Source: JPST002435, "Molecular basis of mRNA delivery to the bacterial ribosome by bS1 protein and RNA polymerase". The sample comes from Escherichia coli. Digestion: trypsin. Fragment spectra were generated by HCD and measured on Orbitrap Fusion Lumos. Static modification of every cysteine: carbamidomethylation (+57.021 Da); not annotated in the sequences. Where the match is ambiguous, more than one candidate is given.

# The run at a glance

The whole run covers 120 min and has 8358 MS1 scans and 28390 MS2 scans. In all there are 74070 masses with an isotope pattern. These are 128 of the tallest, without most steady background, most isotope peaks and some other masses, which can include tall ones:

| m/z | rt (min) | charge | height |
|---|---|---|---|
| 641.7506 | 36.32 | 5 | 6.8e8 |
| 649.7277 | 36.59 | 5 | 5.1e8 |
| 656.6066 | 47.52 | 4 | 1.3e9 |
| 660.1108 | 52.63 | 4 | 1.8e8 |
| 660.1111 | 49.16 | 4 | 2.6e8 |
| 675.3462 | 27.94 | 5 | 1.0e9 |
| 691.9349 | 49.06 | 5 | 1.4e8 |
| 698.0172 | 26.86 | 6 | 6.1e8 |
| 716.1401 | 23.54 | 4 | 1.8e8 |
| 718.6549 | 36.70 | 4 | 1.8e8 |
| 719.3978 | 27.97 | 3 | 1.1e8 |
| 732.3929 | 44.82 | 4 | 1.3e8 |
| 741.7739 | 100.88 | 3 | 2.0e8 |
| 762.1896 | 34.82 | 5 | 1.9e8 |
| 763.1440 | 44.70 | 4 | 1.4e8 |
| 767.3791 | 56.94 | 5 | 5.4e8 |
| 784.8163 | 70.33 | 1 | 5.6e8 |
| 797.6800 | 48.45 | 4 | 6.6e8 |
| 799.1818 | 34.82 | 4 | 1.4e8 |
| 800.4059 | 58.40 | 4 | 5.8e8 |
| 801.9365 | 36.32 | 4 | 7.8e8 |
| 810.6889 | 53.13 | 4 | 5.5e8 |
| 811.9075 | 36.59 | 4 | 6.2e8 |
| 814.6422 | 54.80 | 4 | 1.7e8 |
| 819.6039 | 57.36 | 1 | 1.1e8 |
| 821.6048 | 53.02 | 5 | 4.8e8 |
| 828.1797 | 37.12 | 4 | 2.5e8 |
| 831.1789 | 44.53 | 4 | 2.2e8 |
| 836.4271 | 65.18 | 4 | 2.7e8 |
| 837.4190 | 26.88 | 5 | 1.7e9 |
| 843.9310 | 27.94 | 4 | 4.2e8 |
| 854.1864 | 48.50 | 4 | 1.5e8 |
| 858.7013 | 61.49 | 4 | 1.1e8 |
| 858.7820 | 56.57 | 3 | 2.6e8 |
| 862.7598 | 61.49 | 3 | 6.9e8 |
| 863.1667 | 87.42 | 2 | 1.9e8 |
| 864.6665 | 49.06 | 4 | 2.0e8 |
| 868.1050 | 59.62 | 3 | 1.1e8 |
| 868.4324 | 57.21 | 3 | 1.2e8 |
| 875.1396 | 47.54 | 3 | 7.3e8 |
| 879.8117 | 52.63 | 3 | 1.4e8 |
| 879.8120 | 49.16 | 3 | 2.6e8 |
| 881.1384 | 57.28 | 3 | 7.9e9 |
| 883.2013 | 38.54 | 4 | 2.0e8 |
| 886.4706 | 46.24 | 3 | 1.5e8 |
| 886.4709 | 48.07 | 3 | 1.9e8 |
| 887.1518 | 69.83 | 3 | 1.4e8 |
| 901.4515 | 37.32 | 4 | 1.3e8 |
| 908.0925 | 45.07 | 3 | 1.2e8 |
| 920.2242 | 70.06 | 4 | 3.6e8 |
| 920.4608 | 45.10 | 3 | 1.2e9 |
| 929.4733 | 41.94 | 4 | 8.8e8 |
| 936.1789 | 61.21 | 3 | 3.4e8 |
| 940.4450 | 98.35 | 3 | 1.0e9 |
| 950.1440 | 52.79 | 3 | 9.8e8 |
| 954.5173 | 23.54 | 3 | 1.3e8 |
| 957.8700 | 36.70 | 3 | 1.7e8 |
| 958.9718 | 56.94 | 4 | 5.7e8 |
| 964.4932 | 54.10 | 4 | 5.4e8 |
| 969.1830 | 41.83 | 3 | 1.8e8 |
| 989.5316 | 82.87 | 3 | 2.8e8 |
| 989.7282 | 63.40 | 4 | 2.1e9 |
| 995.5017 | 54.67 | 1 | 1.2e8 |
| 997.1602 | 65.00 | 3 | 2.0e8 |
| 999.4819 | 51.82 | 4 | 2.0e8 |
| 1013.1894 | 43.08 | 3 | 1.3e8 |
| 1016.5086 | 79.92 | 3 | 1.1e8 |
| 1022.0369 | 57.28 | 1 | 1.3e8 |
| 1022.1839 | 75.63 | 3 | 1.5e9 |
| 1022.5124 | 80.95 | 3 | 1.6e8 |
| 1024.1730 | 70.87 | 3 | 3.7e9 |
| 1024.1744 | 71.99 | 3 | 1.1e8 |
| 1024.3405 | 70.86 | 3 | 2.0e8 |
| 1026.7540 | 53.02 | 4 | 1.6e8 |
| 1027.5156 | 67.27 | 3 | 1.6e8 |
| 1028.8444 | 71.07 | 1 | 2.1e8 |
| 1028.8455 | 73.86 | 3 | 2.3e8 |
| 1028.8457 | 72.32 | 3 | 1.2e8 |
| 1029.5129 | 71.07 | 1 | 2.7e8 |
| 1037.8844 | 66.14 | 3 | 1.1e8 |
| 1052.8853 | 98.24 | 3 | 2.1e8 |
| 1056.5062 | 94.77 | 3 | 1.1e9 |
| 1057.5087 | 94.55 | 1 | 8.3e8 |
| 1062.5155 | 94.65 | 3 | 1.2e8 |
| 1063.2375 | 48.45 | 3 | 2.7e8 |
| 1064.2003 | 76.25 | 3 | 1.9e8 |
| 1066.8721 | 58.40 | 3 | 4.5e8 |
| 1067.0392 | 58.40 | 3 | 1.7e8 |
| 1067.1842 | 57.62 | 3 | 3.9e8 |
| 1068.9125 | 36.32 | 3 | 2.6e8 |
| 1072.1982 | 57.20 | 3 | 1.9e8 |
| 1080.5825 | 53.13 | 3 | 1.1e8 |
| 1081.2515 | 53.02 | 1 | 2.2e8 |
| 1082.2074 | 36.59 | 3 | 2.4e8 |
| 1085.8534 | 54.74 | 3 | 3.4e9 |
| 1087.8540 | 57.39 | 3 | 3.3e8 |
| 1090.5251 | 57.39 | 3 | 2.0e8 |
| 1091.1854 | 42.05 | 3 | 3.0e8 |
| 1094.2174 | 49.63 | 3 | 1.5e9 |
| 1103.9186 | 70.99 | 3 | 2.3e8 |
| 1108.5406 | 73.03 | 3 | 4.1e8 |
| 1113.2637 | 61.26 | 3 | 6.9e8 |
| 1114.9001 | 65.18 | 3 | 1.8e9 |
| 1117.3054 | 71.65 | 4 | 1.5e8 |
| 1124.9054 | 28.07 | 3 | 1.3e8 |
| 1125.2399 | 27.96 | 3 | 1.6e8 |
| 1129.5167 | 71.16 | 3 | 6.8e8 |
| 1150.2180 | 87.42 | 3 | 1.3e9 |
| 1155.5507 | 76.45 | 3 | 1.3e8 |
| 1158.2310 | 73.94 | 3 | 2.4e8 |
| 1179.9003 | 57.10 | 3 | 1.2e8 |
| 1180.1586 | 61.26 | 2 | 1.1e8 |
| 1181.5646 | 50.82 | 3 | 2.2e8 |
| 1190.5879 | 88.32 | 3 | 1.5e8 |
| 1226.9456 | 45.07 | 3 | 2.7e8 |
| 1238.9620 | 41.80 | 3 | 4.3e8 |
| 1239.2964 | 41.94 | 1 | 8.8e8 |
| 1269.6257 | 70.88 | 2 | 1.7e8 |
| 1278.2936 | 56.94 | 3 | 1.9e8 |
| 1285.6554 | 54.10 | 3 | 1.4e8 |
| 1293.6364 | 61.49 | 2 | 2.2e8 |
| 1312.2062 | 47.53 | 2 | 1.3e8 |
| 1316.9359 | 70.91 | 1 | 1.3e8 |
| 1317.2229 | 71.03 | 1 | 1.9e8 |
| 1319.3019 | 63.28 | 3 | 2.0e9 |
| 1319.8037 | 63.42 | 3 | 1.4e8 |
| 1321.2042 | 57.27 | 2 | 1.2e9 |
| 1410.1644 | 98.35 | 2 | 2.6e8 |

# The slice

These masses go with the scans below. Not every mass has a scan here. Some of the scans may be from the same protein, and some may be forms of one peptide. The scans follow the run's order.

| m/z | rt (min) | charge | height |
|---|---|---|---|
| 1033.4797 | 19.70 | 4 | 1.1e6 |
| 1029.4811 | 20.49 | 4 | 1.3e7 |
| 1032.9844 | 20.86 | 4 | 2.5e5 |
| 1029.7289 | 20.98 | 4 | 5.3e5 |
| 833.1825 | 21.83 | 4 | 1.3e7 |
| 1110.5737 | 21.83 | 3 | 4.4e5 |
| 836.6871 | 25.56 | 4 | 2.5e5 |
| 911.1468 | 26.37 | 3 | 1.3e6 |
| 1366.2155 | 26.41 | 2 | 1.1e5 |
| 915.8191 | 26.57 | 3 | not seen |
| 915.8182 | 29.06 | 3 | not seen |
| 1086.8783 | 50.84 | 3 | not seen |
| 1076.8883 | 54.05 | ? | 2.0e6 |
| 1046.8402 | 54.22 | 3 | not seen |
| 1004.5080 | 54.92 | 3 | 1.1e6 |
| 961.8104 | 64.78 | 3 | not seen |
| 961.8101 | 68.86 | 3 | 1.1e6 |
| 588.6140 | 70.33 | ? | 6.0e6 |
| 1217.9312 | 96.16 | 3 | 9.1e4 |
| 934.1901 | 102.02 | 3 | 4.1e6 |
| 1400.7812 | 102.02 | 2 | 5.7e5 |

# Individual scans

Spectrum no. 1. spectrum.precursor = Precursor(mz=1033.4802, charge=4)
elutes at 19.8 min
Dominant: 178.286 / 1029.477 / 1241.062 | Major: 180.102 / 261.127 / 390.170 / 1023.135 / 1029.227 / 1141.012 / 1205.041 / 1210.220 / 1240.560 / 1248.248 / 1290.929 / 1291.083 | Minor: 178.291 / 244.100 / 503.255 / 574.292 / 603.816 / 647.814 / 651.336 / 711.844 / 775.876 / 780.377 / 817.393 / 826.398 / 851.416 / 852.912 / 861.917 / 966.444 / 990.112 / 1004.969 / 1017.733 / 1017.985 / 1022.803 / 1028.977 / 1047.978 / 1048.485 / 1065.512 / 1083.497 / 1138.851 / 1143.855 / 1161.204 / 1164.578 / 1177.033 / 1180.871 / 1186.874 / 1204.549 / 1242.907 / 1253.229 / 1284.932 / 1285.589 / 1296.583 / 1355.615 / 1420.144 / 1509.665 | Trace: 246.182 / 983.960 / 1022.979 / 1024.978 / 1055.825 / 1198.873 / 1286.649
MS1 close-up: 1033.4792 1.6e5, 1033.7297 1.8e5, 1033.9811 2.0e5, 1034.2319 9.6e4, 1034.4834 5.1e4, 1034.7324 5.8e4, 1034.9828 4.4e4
Interpreted peaks: prec-17^4+ iso1 (1029.477) | y24^2+ iso1 (1241.062) | y23^2+ (1205.041) | prec-17^4+ (1029.227) | y34^3+ (1210.220) | y25^2+ (1291.083) | y36^3+ (1290.929) | y24^2+ (1240.560) | b29^3+ iso1 (1023.135) | b2 (261.127) | b3 (390.170) | y21^2+ (1141.012) | b15^2+ (861.917) | prec-18^4+ (1028.977) | y8 (966.444) | y9 (1065.512) | b13^2+ (775.876) | b14^2+ (826.398) | y7 (851.416) | b4 (503.255) | b12^2+ (711.844) | y32^3+ (1143.855) | y5 (651.336) | y20^2+ (1083.497) | y9-17 (1048.485) | b11^2+ (647.814) | b15-18^2+ (852.912) | y13 (1509.665) | b29^3+ (1022.803) | b14-18^2+ (817.393) | b5 (574.292) | y19^2+ (1047.978) | y10 (1164.578) | y6 (780.377) | y2 (246.182) | b30^3+ (1055.825)
Sequence: LM[+15.9949]EIAQQQHAQQQTAGADASANNAKDDDVVDAEFEEVK
Estimated probability: 99%

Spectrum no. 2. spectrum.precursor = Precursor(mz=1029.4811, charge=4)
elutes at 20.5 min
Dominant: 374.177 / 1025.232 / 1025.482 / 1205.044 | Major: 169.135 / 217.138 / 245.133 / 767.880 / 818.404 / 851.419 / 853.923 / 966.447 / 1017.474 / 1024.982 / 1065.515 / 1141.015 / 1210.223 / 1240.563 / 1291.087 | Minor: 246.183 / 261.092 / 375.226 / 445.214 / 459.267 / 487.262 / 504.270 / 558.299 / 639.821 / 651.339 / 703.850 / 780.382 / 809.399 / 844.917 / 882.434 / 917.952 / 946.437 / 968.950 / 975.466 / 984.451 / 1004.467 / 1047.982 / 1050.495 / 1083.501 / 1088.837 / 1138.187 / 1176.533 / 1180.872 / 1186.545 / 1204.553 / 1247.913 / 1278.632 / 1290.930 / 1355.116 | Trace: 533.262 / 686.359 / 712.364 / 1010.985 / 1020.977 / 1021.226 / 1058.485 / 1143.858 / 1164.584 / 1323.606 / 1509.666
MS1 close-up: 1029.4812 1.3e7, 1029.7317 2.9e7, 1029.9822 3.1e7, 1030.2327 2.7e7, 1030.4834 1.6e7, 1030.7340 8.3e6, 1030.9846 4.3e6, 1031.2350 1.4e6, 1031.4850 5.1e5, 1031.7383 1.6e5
Relative to scan 1, the neutral mass is about 16.00 Da lighter. Recurring here: that scan's y20^2+, y21^2+, y23^2+, y24^2+, y25^2+, y32^3+, y34^3+ and y36^3+. Moved by the same mass, divided by the ion's charge: that scan's b2 to 245.133, b3 to 374.177, b4 to 487.262, b5 to 558.299, b11^2+ to 639.821.
Interpreted peaks: y23^2+ (1205.044) | prec-17^4+ iso1 (1025.482) | prec-17^4+ (1025.232) | b3 (374.177) | a2 (217.138) | y8 (966.447) | y24^2+ (1240.563) | b2 (245.133) | b14^2+ (818.404) | b15^2+ (853.923) | y9 (1065.515) | y34^3+ (1210.223) | b13^2+ (767.880) | y25^2+ (1291.087) | y21^2+ (1141.015) | b29^3+ (1017.474) | y7 (851.419) | prec-18^4+ (1024.982) | y20^2+ (1083.501) | b15-18^2+ (844.917) | b12^2+ (703.850) | y36^3+ (1290.930) | y35^3+ (1247.913) | b30^3+ (1050.495) | b14-18^2+ (809.399) | y5 (651.339) | b28^3+ (984.451) | y22^2+ (1176.533) | b4 (487.262) | b17^2+ (917.952) | y19^2+ (1047.982) | b11 (1278.632) | b34^3+ (1204.553) | y6 (780.382) | y3 (375.226) | b5 (558.299) | b16^2+ (882.434) | y2 (246.183) | y17^2+ (968.950) | b11^2+ (639.821) | y33^3+ (1186.545) | y18^2+ (1004.467) | y4 (504.270) | internal MEIA (445.214) | y26^2+ (1355.116) | y27^3+ (946.437) | internal ME (261.092) | a4 (459.267) | b31^3+ (1088.837) | b18^2+ (975.466) | y10 (1164.584) | b6 (686.359) | y32^3+ (1143.858) | b37^3+ (1323.606) | y9^2+ (533.262) | y30^3+ (1058.485) | b19^2+ (1010.985) | y13 (1509.666)
Sequence: LMEIAQQQHAQQQTAGADASANNAKDDDVVDAEFEEVK
Estimated probability: 99%

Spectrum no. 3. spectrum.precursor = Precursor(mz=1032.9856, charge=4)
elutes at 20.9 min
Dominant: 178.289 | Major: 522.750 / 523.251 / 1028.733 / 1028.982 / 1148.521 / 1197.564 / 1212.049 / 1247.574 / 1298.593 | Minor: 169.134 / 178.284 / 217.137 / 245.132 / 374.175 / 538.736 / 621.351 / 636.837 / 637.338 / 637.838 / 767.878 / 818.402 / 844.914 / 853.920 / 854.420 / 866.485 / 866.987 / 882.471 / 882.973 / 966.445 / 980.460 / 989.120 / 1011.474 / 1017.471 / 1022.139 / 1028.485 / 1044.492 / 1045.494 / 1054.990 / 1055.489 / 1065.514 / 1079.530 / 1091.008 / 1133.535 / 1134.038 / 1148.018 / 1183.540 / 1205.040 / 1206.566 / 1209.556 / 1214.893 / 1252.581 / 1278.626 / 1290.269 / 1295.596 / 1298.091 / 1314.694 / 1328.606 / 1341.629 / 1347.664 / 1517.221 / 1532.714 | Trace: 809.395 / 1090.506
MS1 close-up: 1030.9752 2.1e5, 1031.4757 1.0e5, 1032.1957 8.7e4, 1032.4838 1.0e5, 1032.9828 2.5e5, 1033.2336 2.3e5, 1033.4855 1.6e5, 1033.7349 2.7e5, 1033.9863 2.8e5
Interpreted peaks: -
Sequence: no reliable match

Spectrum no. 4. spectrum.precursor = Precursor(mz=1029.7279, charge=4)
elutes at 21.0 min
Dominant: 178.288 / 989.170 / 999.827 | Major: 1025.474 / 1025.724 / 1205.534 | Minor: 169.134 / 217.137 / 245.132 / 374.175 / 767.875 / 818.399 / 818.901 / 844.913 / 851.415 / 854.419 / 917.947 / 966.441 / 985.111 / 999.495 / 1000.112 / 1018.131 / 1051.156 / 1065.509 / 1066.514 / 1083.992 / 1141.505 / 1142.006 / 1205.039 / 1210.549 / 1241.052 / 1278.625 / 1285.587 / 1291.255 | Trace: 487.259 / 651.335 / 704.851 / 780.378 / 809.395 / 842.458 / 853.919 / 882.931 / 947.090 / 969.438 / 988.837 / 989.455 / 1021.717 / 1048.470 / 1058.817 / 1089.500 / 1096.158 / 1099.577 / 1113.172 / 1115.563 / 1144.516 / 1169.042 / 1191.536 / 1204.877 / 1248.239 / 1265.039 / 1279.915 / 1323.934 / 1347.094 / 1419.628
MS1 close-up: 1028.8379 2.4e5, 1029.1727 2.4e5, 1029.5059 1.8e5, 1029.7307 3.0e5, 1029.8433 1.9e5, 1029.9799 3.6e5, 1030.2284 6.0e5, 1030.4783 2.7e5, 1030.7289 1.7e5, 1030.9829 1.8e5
Interpreted peaks: y23^2+ (1205.534) | prec-17^4+ (1025.474) | prec-17^4+ iso1 (1025.724) | y24^2+ (1241.052) | y34^3+ (1210.549) | a2 (217.137) | b3 (374.175) | y8 (966.441) | y20^2+ (1083.992) | y36^3+ (1291.255) | y21^2+ iso1 (1142.006) | y9 iso1 (1066.514) | b15-18^2+ (844.913) | b13^2+ (767.875) | b2 (245.132) | y7 (851.415) | b15^2+ iso1 (854.419) | y9 (1065.509) | b11 (1278.625) | b14^2+ iso1 (818.901) | b17^2+ (917.947) | y21^2+ (1141.505) | b14^2+ (818.399) | b34^3+ (1204.877) | y19^2+ (1048.470) | y35^3+ (1248.239) | b15^2+ (853.919) | y6 (780.378) | b37^3+ (1323.934) | y5 (651.335) | b14-18^2+ (809.395) | y17^2+ (969.438) | b4 (487.259) | y30^3+ (1058.817) | y26-17^2+ (1347.094) | y27^2+ (1419.628)
Sequence: LMEIAQQQHAQQQTAGADASANN[+0.9840]AKDDDVVDAEFEEVK
Estimated probability: 45%
Not ruled out: LMEIAQQQHAQQQTAGADASAN[+0.9840]NAKDDDVVDAEFEEVK (prob. 45%)
The site of the modification is ambiguous.

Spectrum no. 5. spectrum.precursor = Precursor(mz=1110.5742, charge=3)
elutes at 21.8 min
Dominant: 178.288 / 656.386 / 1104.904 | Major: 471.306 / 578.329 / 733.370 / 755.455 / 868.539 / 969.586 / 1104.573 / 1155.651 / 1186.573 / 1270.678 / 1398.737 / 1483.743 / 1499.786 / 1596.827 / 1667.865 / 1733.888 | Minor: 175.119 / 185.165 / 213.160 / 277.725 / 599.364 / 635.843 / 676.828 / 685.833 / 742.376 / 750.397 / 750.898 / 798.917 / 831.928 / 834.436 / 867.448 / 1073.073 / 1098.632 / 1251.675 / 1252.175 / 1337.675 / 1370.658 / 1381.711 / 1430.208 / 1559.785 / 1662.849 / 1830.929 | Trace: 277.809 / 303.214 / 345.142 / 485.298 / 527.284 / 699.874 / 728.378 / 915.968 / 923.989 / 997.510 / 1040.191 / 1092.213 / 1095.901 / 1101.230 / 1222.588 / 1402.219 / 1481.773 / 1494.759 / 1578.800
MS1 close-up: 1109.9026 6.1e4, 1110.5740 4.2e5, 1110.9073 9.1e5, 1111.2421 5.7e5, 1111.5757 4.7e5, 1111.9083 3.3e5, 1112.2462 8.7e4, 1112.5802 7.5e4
Interpreted peaks: y6 (656.386) | prec-17^3+ (1104.904) | y4 (471.306) | y14 (1499.786) | y12 (1270.678) | y11 (1155.651) | y7 (755.455) | b11 (1186.573) | y11^2+ (578.329) | b15 (1596.827) | y9 (969.586) | b14 (1483.743) | y13 (1398.737) | b16 (1667.865) | y8 (868.539) | b14-18^2+ (733.370) | prec-18^3+ (1104.573) | y16 (1733.888) | y15 (1662.849) | b14^2+ (742.376) | y23^2+ iso1 (1252.175) | b13^2+ (685.833) | b15^2+ (798.917) | b17 (1830.929) | y1 (175.119) | b13-18^2+ (676.828) | b16^2+ (834.436) | b13 (1370.658) | b25^2+ (1337.675) | y16^2+ (867.448) | y14^2+ iso1 (750.898) | b2 (213.160) | y14^2+ (750.397) | y10 (1098.632) | y15^2+ (831.928) | y12^2+ (635.843) | y5 (599.364) | y23^2+ (1251.675) | a2 (185.165) | y13-17 (1381.711) | b27^2+ (1430.208) | b5 (527.284) | y17^2+ (923.989) | y26^2+ (1402.219) | y9^2+ (485.298) | b23-18^2+ (1222.588) | internal TQD (345.142) | y13^2+ (699.874) | b17^2+ (915.968) | y28^2+ (1494.759) | y14-18 (1481.773) | y2 (303.214)
Sequence: VLENAEGDRTTPSIIAYTQDGETLVGQPAKR
Estimated probability: 99%

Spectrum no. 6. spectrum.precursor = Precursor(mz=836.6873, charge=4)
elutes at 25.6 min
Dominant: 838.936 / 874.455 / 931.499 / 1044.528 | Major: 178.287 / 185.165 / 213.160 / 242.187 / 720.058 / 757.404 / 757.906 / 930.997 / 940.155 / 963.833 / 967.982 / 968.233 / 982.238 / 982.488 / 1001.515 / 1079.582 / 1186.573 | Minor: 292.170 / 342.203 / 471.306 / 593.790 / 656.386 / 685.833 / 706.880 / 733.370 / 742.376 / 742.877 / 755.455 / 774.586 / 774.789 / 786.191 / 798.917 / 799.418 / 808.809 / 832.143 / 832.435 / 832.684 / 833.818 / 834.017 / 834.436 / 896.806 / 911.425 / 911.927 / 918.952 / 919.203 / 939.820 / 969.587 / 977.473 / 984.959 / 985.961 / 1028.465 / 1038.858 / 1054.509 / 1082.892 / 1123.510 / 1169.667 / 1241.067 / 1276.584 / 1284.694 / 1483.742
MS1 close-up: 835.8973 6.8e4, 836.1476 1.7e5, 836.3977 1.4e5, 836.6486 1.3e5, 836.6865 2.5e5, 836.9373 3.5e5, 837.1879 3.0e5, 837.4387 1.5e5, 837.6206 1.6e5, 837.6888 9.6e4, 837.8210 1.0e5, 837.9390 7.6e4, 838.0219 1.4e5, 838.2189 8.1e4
Relative to scan 5, the neutral mass is about 14.02 Da heavier. Shared peaks include that scan's b14, b14^2+, b15^2+, b16^2+, y4, y6, y7 and y9. Moved by the same mass, divided by the ion's charge: scan 5's y11 to 1169.667, y12 to 1284.694, y13^2+ to 706.880, y14^2+ to 757.404, y15^2+ to 838.936.
Interpreted peaks: y29^3+ (1044.528) | y15^2+ (838.936) | y16^2+ (874.455) | y17^2+ iso1 (931.499) | y17^2+ (930.997) | a2 (185.165) | y20^3+ (720.058) | b11 (1186.573) | b2 (213.160) | y26^3+ iso1 (940.155) | y14^2+ iso1 (757.906) | y20^2+ (1079.582) | y28^3+ (1001.515) | y14^2+ (757.404) | b14-18^2+ (733.370) | y6 (656.386) | b16^2+ (834.436) | y25^3+ (896.806) | prec-17^4+ iso1 (832.684) | b15^2+ iso1 (799.418) | y26^3+ (939.820) | prec-17^4+ (832.435) | b14^2+ iso1 (742.877) | b11^2+ (593.790) | y4 (471.306) | b15^2+ (798.917) | y7 (755.455) | y12 (1284.694) | b14^2+ (742.376) | y13^2+ (706.880) | y9 (969.587) | b14 (1483.742) | y11 (1169.667) | b3 (342.203) | b13^2+ (685.833)
Sequence: VLENAEGDRTTPSIIAYTQDGE[+14.0157]TLVGQPAKR
Estimated probability: 85%
Not ruled out: anything else (prob. 15%)

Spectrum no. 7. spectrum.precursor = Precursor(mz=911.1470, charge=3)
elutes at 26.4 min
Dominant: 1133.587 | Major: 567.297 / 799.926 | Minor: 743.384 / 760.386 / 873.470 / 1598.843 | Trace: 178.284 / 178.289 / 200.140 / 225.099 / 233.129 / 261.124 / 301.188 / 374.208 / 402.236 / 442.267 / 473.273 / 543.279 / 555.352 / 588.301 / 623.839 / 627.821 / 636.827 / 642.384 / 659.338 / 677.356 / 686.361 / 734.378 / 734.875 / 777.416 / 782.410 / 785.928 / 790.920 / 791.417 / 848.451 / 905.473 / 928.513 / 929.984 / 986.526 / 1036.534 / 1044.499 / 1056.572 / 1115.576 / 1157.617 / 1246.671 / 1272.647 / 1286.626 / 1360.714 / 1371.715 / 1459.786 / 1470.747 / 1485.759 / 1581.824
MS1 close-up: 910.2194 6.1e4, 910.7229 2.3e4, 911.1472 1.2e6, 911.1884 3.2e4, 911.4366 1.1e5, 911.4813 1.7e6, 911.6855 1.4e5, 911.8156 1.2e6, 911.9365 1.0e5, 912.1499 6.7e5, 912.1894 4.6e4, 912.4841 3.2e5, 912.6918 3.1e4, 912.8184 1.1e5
Interpreted peaks: y11 (1133.587) | b15^2+ (799.926) | y11^2+ (567.297) | b15 (1598.843) | y8 (760.386) | y9 (873.470) | b14^2+ (743.384) | y10 (1036.534) | y13 (1360.714) | b15-17^2+ (791.417) | y7 (659.338) | internal PY (261.124) | b15-18^2+ (790.920) | b14 (1485.759) | y12^2+ (623.839) | prec-17^3+ (905.473) | y12 (1246.671) | b12 (1272.647) | b12^2+ (636.827) | b2 (200.140) | b13 (1371.715) | b9 (928.513) | b10 (1056.572) | b5 (555.352) | internal PY-28 (233.129) | y5 (473.273) | y6 (588.301) | b13^2+ (686.361) | b18^2+ (986.526) | b14-17^2+ (734.875) | b14-18^2+ (734.378) | internal LPY (374.208) | b6 (642.384) | b4 (442.267) | b17^2+ (929.984) | b15-17 (1581.824) | b11 (1157.617) | y3 (301.188) | b16^2+ (848.451) | b12-18^2+ (627.821) | y11-18 (1115.576) | b13-18^2+ (677.356) | y4 (402.236) | y14 (1459.786)
Sequence: AKIELSSAQQTDVNLPYITADATGPK
Estimated probability: 99%

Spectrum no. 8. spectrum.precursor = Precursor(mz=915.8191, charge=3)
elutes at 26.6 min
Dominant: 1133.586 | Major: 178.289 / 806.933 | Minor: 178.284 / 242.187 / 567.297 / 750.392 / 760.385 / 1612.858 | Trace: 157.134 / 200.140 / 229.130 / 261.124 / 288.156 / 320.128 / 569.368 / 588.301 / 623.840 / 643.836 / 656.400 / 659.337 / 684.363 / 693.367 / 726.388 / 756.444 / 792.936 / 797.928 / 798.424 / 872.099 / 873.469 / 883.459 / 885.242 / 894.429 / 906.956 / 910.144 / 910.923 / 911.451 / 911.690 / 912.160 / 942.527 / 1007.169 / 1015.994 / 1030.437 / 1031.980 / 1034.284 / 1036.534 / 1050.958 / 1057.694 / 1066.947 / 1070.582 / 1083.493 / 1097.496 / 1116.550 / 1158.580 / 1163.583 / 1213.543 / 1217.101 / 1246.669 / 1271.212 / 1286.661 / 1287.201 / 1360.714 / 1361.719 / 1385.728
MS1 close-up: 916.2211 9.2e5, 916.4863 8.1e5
Against scan 7, the neutral mass is about 14.02 Da heavier. Shared peaks include that scan's y8, y9, y10, y11, y11^2+, y12, y12^2+ and y13. Shifted by that mass: scan 7's b5 to 569.368, b6 to 656.400, b9 to 942.527, b10 to 1070.582, b12 to 1286.661.
Interpreted peaks: y11 (1133.586) | b15^2+ (806.933) | y11^2+ (567.297) | y8 (760.385) | b15 (1612.858) | b14^2+ (750.392) | internal KI (242.187) | y10 (1036.534) | y9 (873.469) | y12^2+ (623.840) | y13 iso1 (1361.719) | b15-17^2+ (798.424) | internal PY (261.124) | b15-18^2+ (797.928) | b12 (1286.661) | b13^2+ (693.367) | y7 (659.337) | y13 (1360.714) | y12 (1246.669) | prec-17^3+ (910.144) | b2 (200.140) | b9 (942.527) | internal LSS (288.156) | b6 (656.400) | y11-17 (1116.550) | b13 (1385.728) | b13-18^2+ (684.363) | y6 (588.301) | b5 (569.368) | b10 (1070.582) | b12^2+ (643.836)
Sequence: AKIE[+14.0157]LSSAQQTDVNLPYITADATGPK
Estimated probability: 85%
Not ruled out: anything else (prob. 15%)

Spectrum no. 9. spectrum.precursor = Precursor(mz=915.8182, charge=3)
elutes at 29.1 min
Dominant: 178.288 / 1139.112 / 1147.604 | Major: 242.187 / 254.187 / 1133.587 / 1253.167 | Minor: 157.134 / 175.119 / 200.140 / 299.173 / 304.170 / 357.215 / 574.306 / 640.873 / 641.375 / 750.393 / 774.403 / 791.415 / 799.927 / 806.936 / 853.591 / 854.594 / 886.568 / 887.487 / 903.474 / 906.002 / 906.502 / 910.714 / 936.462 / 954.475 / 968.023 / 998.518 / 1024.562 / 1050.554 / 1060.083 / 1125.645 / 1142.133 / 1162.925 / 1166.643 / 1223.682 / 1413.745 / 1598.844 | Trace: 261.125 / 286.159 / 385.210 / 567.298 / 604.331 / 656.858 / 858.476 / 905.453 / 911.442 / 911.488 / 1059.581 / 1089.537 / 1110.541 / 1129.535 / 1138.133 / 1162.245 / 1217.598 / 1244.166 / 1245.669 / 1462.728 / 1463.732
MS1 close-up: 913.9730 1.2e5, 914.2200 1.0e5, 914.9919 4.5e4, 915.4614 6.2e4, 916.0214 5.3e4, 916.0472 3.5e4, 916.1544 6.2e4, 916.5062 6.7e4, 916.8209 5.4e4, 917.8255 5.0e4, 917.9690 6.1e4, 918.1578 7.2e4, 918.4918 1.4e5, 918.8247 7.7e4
Interpreted peaks: -
Sequence: no peptide assigned

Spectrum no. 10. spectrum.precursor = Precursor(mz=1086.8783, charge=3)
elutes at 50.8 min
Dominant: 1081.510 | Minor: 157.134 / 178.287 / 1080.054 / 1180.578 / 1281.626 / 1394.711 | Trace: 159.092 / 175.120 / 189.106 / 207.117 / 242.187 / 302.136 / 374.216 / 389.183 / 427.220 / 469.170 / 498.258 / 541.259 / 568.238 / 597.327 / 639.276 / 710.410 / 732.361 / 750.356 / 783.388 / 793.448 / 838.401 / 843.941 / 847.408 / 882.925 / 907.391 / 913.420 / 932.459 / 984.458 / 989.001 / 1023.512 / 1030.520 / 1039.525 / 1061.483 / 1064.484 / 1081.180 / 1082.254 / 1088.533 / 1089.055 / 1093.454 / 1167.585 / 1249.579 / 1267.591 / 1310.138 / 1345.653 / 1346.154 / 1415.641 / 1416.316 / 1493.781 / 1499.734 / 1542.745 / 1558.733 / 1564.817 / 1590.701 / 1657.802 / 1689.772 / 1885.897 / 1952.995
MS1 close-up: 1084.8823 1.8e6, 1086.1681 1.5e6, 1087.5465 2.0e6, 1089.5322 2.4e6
Interpreted peaks: y9 (1081.510) | y11 (1281.626) | b20-17^2+ (1080.054) | y10 (1180.578) | y12 (1394.711) | b19-17^2+ (1030.520) | y9^2+ (541.259) | y20^2+ (1089.055) | y13 (1493.781) | internal PVTEA (498.258) | internal PVTEAV (597.327) | y7 (913.420) | y3 (374.216) | b11-17 (1249.579) | internal EPVT (427.220) | b12-18 (1345.653) | b15-17^2+ (838.401) | y6 (750.356) | internal TAE (302.136) | y9-17 (1064.484) | y14 (1564.817) | y1 (175.120) | y8 (984.458)
Sequence: MKKTAEDYLGEPVTEAVITVPAYFNDAQR at M+2
Estimated probability: 90%

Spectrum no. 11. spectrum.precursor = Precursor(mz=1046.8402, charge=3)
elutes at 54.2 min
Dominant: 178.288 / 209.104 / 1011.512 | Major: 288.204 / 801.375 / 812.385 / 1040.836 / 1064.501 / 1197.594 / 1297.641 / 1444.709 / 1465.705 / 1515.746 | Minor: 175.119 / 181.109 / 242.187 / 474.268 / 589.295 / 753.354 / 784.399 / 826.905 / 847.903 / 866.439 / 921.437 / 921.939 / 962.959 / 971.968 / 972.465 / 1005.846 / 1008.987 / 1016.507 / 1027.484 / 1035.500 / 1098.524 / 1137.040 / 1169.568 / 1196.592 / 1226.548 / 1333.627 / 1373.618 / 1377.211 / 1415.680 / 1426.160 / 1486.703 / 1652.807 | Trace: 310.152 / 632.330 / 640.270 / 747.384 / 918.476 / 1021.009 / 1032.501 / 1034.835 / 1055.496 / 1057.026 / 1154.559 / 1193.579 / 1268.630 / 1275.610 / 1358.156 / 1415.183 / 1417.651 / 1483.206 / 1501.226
Interpreted peaks: y9 (1011.512) | b2 (209.104) | y2 (288.204) | prec-18^3+ (1040.836) | y26^2+ (1465.705) | b19^2+ (1064.501) | y13 (1444.709) | y7 (801.375) | y12 (1297.641) | b14^2+ (812.385) | y14 (1515.746) | y11 iso1 (1197.594) | b13 (1486.703) | y11 (1196.592) | b15^2+ (847.903) | b26^2+ (1426.160) | b16^2+ iso1 (921.939) | b12 (1373.618) | y4 (474.268) | y15 (1652.807) | a2 (181.109) | b17^2+ iso1 (972.465) | b11 (1226.548) | b21^2+ (1169.568) | y25^2+ iso1 (1415.680) | b16^2+ (921.437) | y5 (589.295) | y1 (175.119) | b7 (753.354) | b8 (866.439) | b17-18^2+ (962.959) | b17^2+ (971.968) | y15^2+ (826.905) | y20^2+ (1137.040) | y19^2+ (1057.026) | b23^2+ (1275.610) | y21^2+ (1193.579) | b19-18^2+ (1055.496) | y25^2+ (1415.183) | y27^2+ (1501.226) | y24^2+ (1358.156) | b3 (310.152) | b26-17^2+ (1417.651) | b6 (640.270)
Sequence: HATNSELLCEAFLHAFTGQPLPDDADLR
Estimated probability: 99%

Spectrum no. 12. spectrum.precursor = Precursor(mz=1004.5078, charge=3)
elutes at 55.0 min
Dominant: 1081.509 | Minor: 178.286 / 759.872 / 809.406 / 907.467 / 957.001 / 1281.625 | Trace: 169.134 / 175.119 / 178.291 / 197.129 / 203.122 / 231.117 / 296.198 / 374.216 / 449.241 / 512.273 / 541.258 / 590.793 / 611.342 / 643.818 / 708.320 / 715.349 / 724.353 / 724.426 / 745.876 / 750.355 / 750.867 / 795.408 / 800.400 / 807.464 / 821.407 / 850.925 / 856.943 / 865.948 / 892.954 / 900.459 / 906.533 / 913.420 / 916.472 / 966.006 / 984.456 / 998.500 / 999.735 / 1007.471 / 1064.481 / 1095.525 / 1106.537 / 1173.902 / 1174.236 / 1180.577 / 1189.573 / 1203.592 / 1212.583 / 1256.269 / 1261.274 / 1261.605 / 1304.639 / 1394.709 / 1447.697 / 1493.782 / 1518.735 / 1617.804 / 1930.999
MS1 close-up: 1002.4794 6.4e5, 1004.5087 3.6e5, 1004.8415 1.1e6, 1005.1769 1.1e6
Interpreted peaks: y9 (1081.509) | b18-18^2+ (957.001) | b17-18^2+ (907.467) | b14^2+ (759.872) | y11 (1281.625) | b15^2+ (809.406) | b9 (1007.471) | y10 (1180.577) | y9^2+ (541.258) | b18^2+ (966.006) | b17^2+ (916.472) | y12 (1394.709) | b16^2+ (865.948) | b11 (1203.592) | b14 (1518.735) | b13-18^2+ (715.349) | y7 (913.420) | b7 (821.407) | y6 (750.355) | b15 (1617.804) | b13^2+ (724.353) | internal PVTE[+14.0157]AV (611.342) | b15-18^2+ (800.400) | y3 (374.216) | b14-18^2+ (750.867) | y8 (984.456) | y10^2+ (590.793) | y13 (1493.782) | b18 (1930.999) | prec-18^3+ (998.500) | y9-17 (1064.481) | b13 (1447.697) | b12 (1304.639) | internal PVTE[+14.0157]A (512.273) | internal PV (197.129) | y1 (175.119) | b12-18^2+ (643.818) | internal PV-28 (169.134) | b16-18^2+ (856.943) | b6 (708.320)
Sequence: KTAEDYLGEPVTE[+14.0157]AVITVPAYFNDAQR
Estimated probability: 90%

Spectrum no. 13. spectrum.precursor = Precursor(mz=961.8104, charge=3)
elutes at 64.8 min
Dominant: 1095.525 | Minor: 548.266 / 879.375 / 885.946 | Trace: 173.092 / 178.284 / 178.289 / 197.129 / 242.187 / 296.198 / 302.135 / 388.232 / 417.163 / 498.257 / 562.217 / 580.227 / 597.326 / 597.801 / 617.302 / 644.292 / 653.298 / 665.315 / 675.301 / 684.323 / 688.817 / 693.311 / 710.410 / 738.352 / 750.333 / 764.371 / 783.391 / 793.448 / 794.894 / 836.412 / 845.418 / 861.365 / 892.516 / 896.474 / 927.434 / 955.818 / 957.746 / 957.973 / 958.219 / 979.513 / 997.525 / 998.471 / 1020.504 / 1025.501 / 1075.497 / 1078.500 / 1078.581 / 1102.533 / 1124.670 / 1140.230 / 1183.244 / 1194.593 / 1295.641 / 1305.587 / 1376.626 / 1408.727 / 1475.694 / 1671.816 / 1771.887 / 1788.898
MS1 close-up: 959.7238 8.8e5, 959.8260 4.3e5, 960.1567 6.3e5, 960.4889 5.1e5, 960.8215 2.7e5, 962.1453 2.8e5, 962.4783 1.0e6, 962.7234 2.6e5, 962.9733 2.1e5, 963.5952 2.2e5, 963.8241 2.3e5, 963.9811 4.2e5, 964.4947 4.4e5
Compared with scan 12, this peptide measures about 128.09 Da lighter. Moved by the same mass: scan 12's b6 to 580.227 (b5 here), b7 to 693.311 (b6 here), b9 to 879.375 (b8 here), b11 to 1075.497 (b10 here).
Interpreted peaks: y9 (1095.525) | y9^2+ (548.266) | b8 (879.375) | y11 (1295.641) | b6 (693.311) | b13 (1376.626) | y10 (1194.593) | y6 (764.371) | b14 (1475.694) | y7 (927.434) | y12 (1408.727) | internal PVTEAV (597.326) | b10 (1075.497) | b5 (580.227) | b8-18 (861.365) | y8 (998.471) | internal PVTEA (498.257) | y5 (617.302) | b7 (750.333) | y9-17 (1078.500) | b6-18 (675.301) | b4 (417.163) | b2 (173.092) | y3 (388.232) | b12 (1305.587) | b16-18 (1671.816) | y10^2+ (597.801) | internal PV (197.129) | b17 (1788.898) | b5-18 (562.217) | b3 (302.135) | a6 (665.315)
Sequence: TAEDYLGEPVTEAVITVPAYFNDAQR[+14.0157]
Estimated probability: 60%
Not ruled out: TAEDYLGEPVTEAVITVPAYFND[+14.0157]AQR (prob. 25%); anything else (prob. 15%)
The site of the modification is ambiguous.

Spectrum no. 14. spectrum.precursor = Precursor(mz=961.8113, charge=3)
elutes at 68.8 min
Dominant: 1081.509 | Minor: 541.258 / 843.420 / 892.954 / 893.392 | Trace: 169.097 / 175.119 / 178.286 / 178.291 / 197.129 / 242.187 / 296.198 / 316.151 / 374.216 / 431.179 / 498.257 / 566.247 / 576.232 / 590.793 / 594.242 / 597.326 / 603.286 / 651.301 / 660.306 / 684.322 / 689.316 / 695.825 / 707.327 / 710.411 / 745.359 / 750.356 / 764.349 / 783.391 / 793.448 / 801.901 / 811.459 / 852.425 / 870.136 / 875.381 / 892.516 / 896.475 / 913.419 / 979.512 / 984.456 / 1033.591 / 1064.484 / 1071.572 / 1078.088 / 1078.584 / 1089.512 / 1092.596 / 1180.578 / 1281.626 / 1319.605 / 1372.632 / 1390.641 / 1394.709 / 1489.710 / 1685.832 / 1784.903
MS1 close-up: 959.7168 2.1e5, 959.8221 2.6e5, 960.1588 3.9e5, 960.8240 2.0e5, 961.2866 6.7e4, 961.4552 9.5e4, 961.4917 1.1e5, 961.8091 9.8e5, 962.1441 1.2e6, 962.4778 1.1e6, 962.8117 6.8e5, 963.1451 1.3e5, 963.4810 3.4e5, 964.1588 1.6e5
Against scan 12, this peptide measures about 128.09 Da lighter. Shared peaks include scan 12's y7, y8, y9, y9^2+, y10, y10^2+, y11 and y12. Moved by the same mass: that scan's b13 to 1319.605 (b12 here), b14 to 1390.641 (b13 here), b15 to 1489.710 (b14 here).
Interpreted peaks: y9 (1081.509) | y9^2+ (541.258) | b8 (893.392) | y11 (1281.626) | b13 (1390.641) | b6 (707.327) | y10 (1180.578) | y12 (1394.709) | y7 (913.419) | b14 (1489.710) | b5 (594.242) | internal PVTEAV (597.326) | y6 (750.356) | b8-18 (875.381) | internal PVTEA (498.257) | b6-18 (689.316) | y10^2+ (590.793) | y8 (984.456) | b10 (1089.512) | internal PV (197.129) | b4 (431.179) | y5 (603.286) | b16-18 (1685.832) | y9-17 (1064.484) | y3 (374.216) | b12 (1319.605) | b7 (764.349) | b17-18 (1784.903) | b5-18 (576.232) | b3 (316.151) | internal PA (169.097) | y1 (175.119) | b13-18 (1372.632) | a5 (566.247)
Sequence: TAE[+14.0157]DYLGEPVTEAVITVPAYFNDAQR
Estimated probability: 75%
Not ruled out: anything else (prob. 25%)

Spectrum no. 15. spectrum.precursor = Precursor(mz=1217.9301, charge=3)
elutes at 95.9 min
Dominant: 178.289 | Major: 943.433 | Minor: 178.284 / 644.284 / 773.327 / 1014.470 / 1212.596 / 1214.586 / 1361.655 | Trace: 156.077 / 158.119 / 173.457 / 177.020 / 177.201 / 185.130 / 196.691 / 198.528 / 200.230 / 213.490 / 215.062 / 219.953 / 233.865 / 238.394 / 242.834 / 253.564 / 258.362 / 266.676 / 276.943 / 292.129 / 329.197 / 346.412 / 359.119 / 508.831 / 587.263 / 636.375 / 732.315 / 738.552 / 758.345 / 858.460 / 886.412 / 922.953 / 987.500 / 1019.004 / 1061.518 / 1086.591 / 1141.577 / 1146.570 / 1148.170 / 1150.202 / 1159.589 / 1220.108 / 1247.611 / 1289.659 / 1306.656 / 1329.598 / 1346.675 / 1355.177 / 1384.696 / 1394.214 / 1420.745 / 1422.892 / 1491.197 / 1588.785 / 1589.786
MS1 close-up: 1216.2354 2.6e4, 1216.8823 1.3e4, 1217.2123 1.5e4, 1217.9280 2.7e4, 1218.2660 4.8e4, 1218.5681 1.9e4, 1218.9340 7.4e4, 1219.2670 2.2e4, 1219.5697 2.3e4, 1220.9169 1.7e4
Interpreted peaks: -
Sequence: not identified

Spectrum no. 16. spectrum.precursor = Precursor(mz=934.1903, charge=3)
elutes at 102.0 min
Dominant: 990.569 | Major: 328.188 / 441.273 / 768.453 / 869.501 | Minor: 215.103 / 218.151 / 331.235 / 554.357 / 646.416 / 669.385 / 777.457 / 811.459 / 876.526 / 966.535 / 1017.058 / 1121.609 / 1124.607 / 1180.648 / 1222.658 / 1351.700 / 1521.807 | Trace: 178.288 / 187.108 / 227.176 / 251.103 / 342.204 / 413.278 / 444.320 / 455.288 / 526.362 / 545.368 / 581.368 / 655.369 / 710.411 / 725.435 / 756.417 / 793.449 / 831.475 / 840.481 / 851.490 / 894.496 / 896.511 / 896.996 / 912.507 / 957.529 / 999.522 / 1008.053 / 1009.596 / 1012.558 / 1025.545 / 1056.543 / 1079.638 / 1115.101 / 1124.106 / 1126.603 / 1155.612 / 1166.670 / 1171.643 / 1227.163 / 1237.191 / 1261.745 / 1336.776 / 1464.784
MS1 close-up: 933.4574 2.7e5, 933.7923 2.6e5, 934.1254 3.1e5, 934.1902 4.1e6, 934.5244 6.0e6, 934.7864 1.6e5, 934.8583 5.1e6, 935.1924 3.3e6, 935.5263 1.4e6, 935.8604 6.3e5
Interpreted peaks: y10 (990.569) | b3 (328.188) | b4 (441.273) | b8 (869.501) | b7 (768.453) | b5 (554.357) | y7 (777.457) | y2 (218.151) | y11 (1121.609) | y12 (1222.658) | y13 (1351.700) | y20^2+ (1017.058) | b2 (215.103) | b6 (669.385) | y22^2+ iso1 (1124.607) | y6 (646.416) | y23^2+ (1180.648) | y3 (331.235) | y8 (876.526) | y15 (1521.807) | y22^2+ (1124.106) | y4 (444.320) | y5 (545.368) | a2 (187.108) | b13 (1336.776) | b12-18 (1261.745) | b8-18 (851.490) | y19-18^2+ (957.529) | y20-18^2+ (1008.053) | internal LLLD (455.288) | y23-18^2+ (1171.643) | b10 (1079.638) | a4 (413.278) | a5 (526.362) | y24^2+ (1237.191) | b11 (1166.670) | internal LLD (342.204) | y14 (1464.784) | y22-18^2+ (1115.101) | internal LL (227.176) | internal PLSLGI (581.368)
Sequence: DVLLLDVTPLSLGIETMGGVMTTLIAK
Estimated probability: 99%

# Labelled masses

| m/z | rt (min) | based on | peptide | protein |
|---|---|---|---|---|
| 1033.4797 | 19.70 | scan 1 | LM[+15.9949]EIAQQQHAQQQTAGADASANNAKDDDVVDAEFEEVK | dnaK |
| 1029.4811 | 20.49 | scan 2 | LMEIAQQQHAQQQTAGADASANNAKDDDVVDAEFEEVK | dnaK |
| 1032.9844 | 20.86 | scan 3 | unknown | - |
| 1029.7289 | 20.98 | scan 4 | LMEIAQQQHAQQQTAGADASANN[+0.9840]AKDDDVVDAEFEEVK (site uncertain) | dnaK |
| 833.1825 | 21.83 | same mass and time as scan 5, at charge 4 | VLENAEGDRTTPSIIAYTQDGETLVGQPAKR | dnaK |
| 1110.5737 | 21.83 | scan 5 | VLENAEGDRTTPSIIAYTQDGETLVGQPAKR | dnaK |
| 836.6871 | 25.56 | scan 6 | VLENAEGDRTTPSIIAYTQDGE[+14.0157]TLVGQPAKR | dnaK |
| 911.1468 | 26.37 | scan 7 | AKIELSSAQQTDVNLPYITADATGPK | dnaK |
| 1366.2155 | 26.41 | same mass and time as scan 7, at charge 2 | AKIELSSAQQTDVNLPYITADATGPK | dnaK |
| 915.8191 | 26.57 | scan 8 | AKIE[+14.0157]LSSAQQTDVNLPYITADATGPK | dnaK |
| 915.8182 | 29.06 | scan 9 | unknown | - |
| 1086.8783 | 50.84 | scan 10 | MKKTAEDYLGEPVTEAVITVPAYFNDAQR at M+2 | dnaK |
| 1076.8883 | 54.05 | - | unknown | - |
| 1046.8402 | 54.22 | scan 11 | HATNSELLCEAFLHAFTGQPLPDDADLR | metJ |
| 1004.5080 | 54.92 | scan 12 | KTAEDYLGEPVTE[+14.0157]AVITVPAYFNDAQR | dnaK |
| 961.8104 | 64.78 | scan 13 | TAEDYLGEPVTEAVITVPAYFNDAQR[+14.0157] (site uncertain) | dnaK |
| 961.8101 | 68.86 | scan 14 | TAE[+14.0157]DYLGEPVTEAVITVPAYFNDAQR (uncertain) | dnaK, if the peptide is right |
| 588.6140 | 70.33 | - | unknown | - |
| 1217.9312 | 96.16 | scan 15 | unknown | - |
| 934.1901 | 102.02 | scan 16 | DVLLLDVTPLSLGIETMGGVMTTLIAK | dnaK |
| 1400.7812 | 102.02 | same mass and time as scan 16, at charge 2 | DVLLLDVTPLSLGIETMGGVMTTLIAK | dnaK |

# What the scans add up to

- Scans 1, 2, 4, 5, 6, 7, 8, 10, 12, 13 and 16: 7 peptides of Chaperone protein DnaK (dnaK, P0A6Z0). These scans cover residues 26-56, 123-151, 269-294, 388-414 and 598-635 of its 638 residues. Scan 14 may belong here too.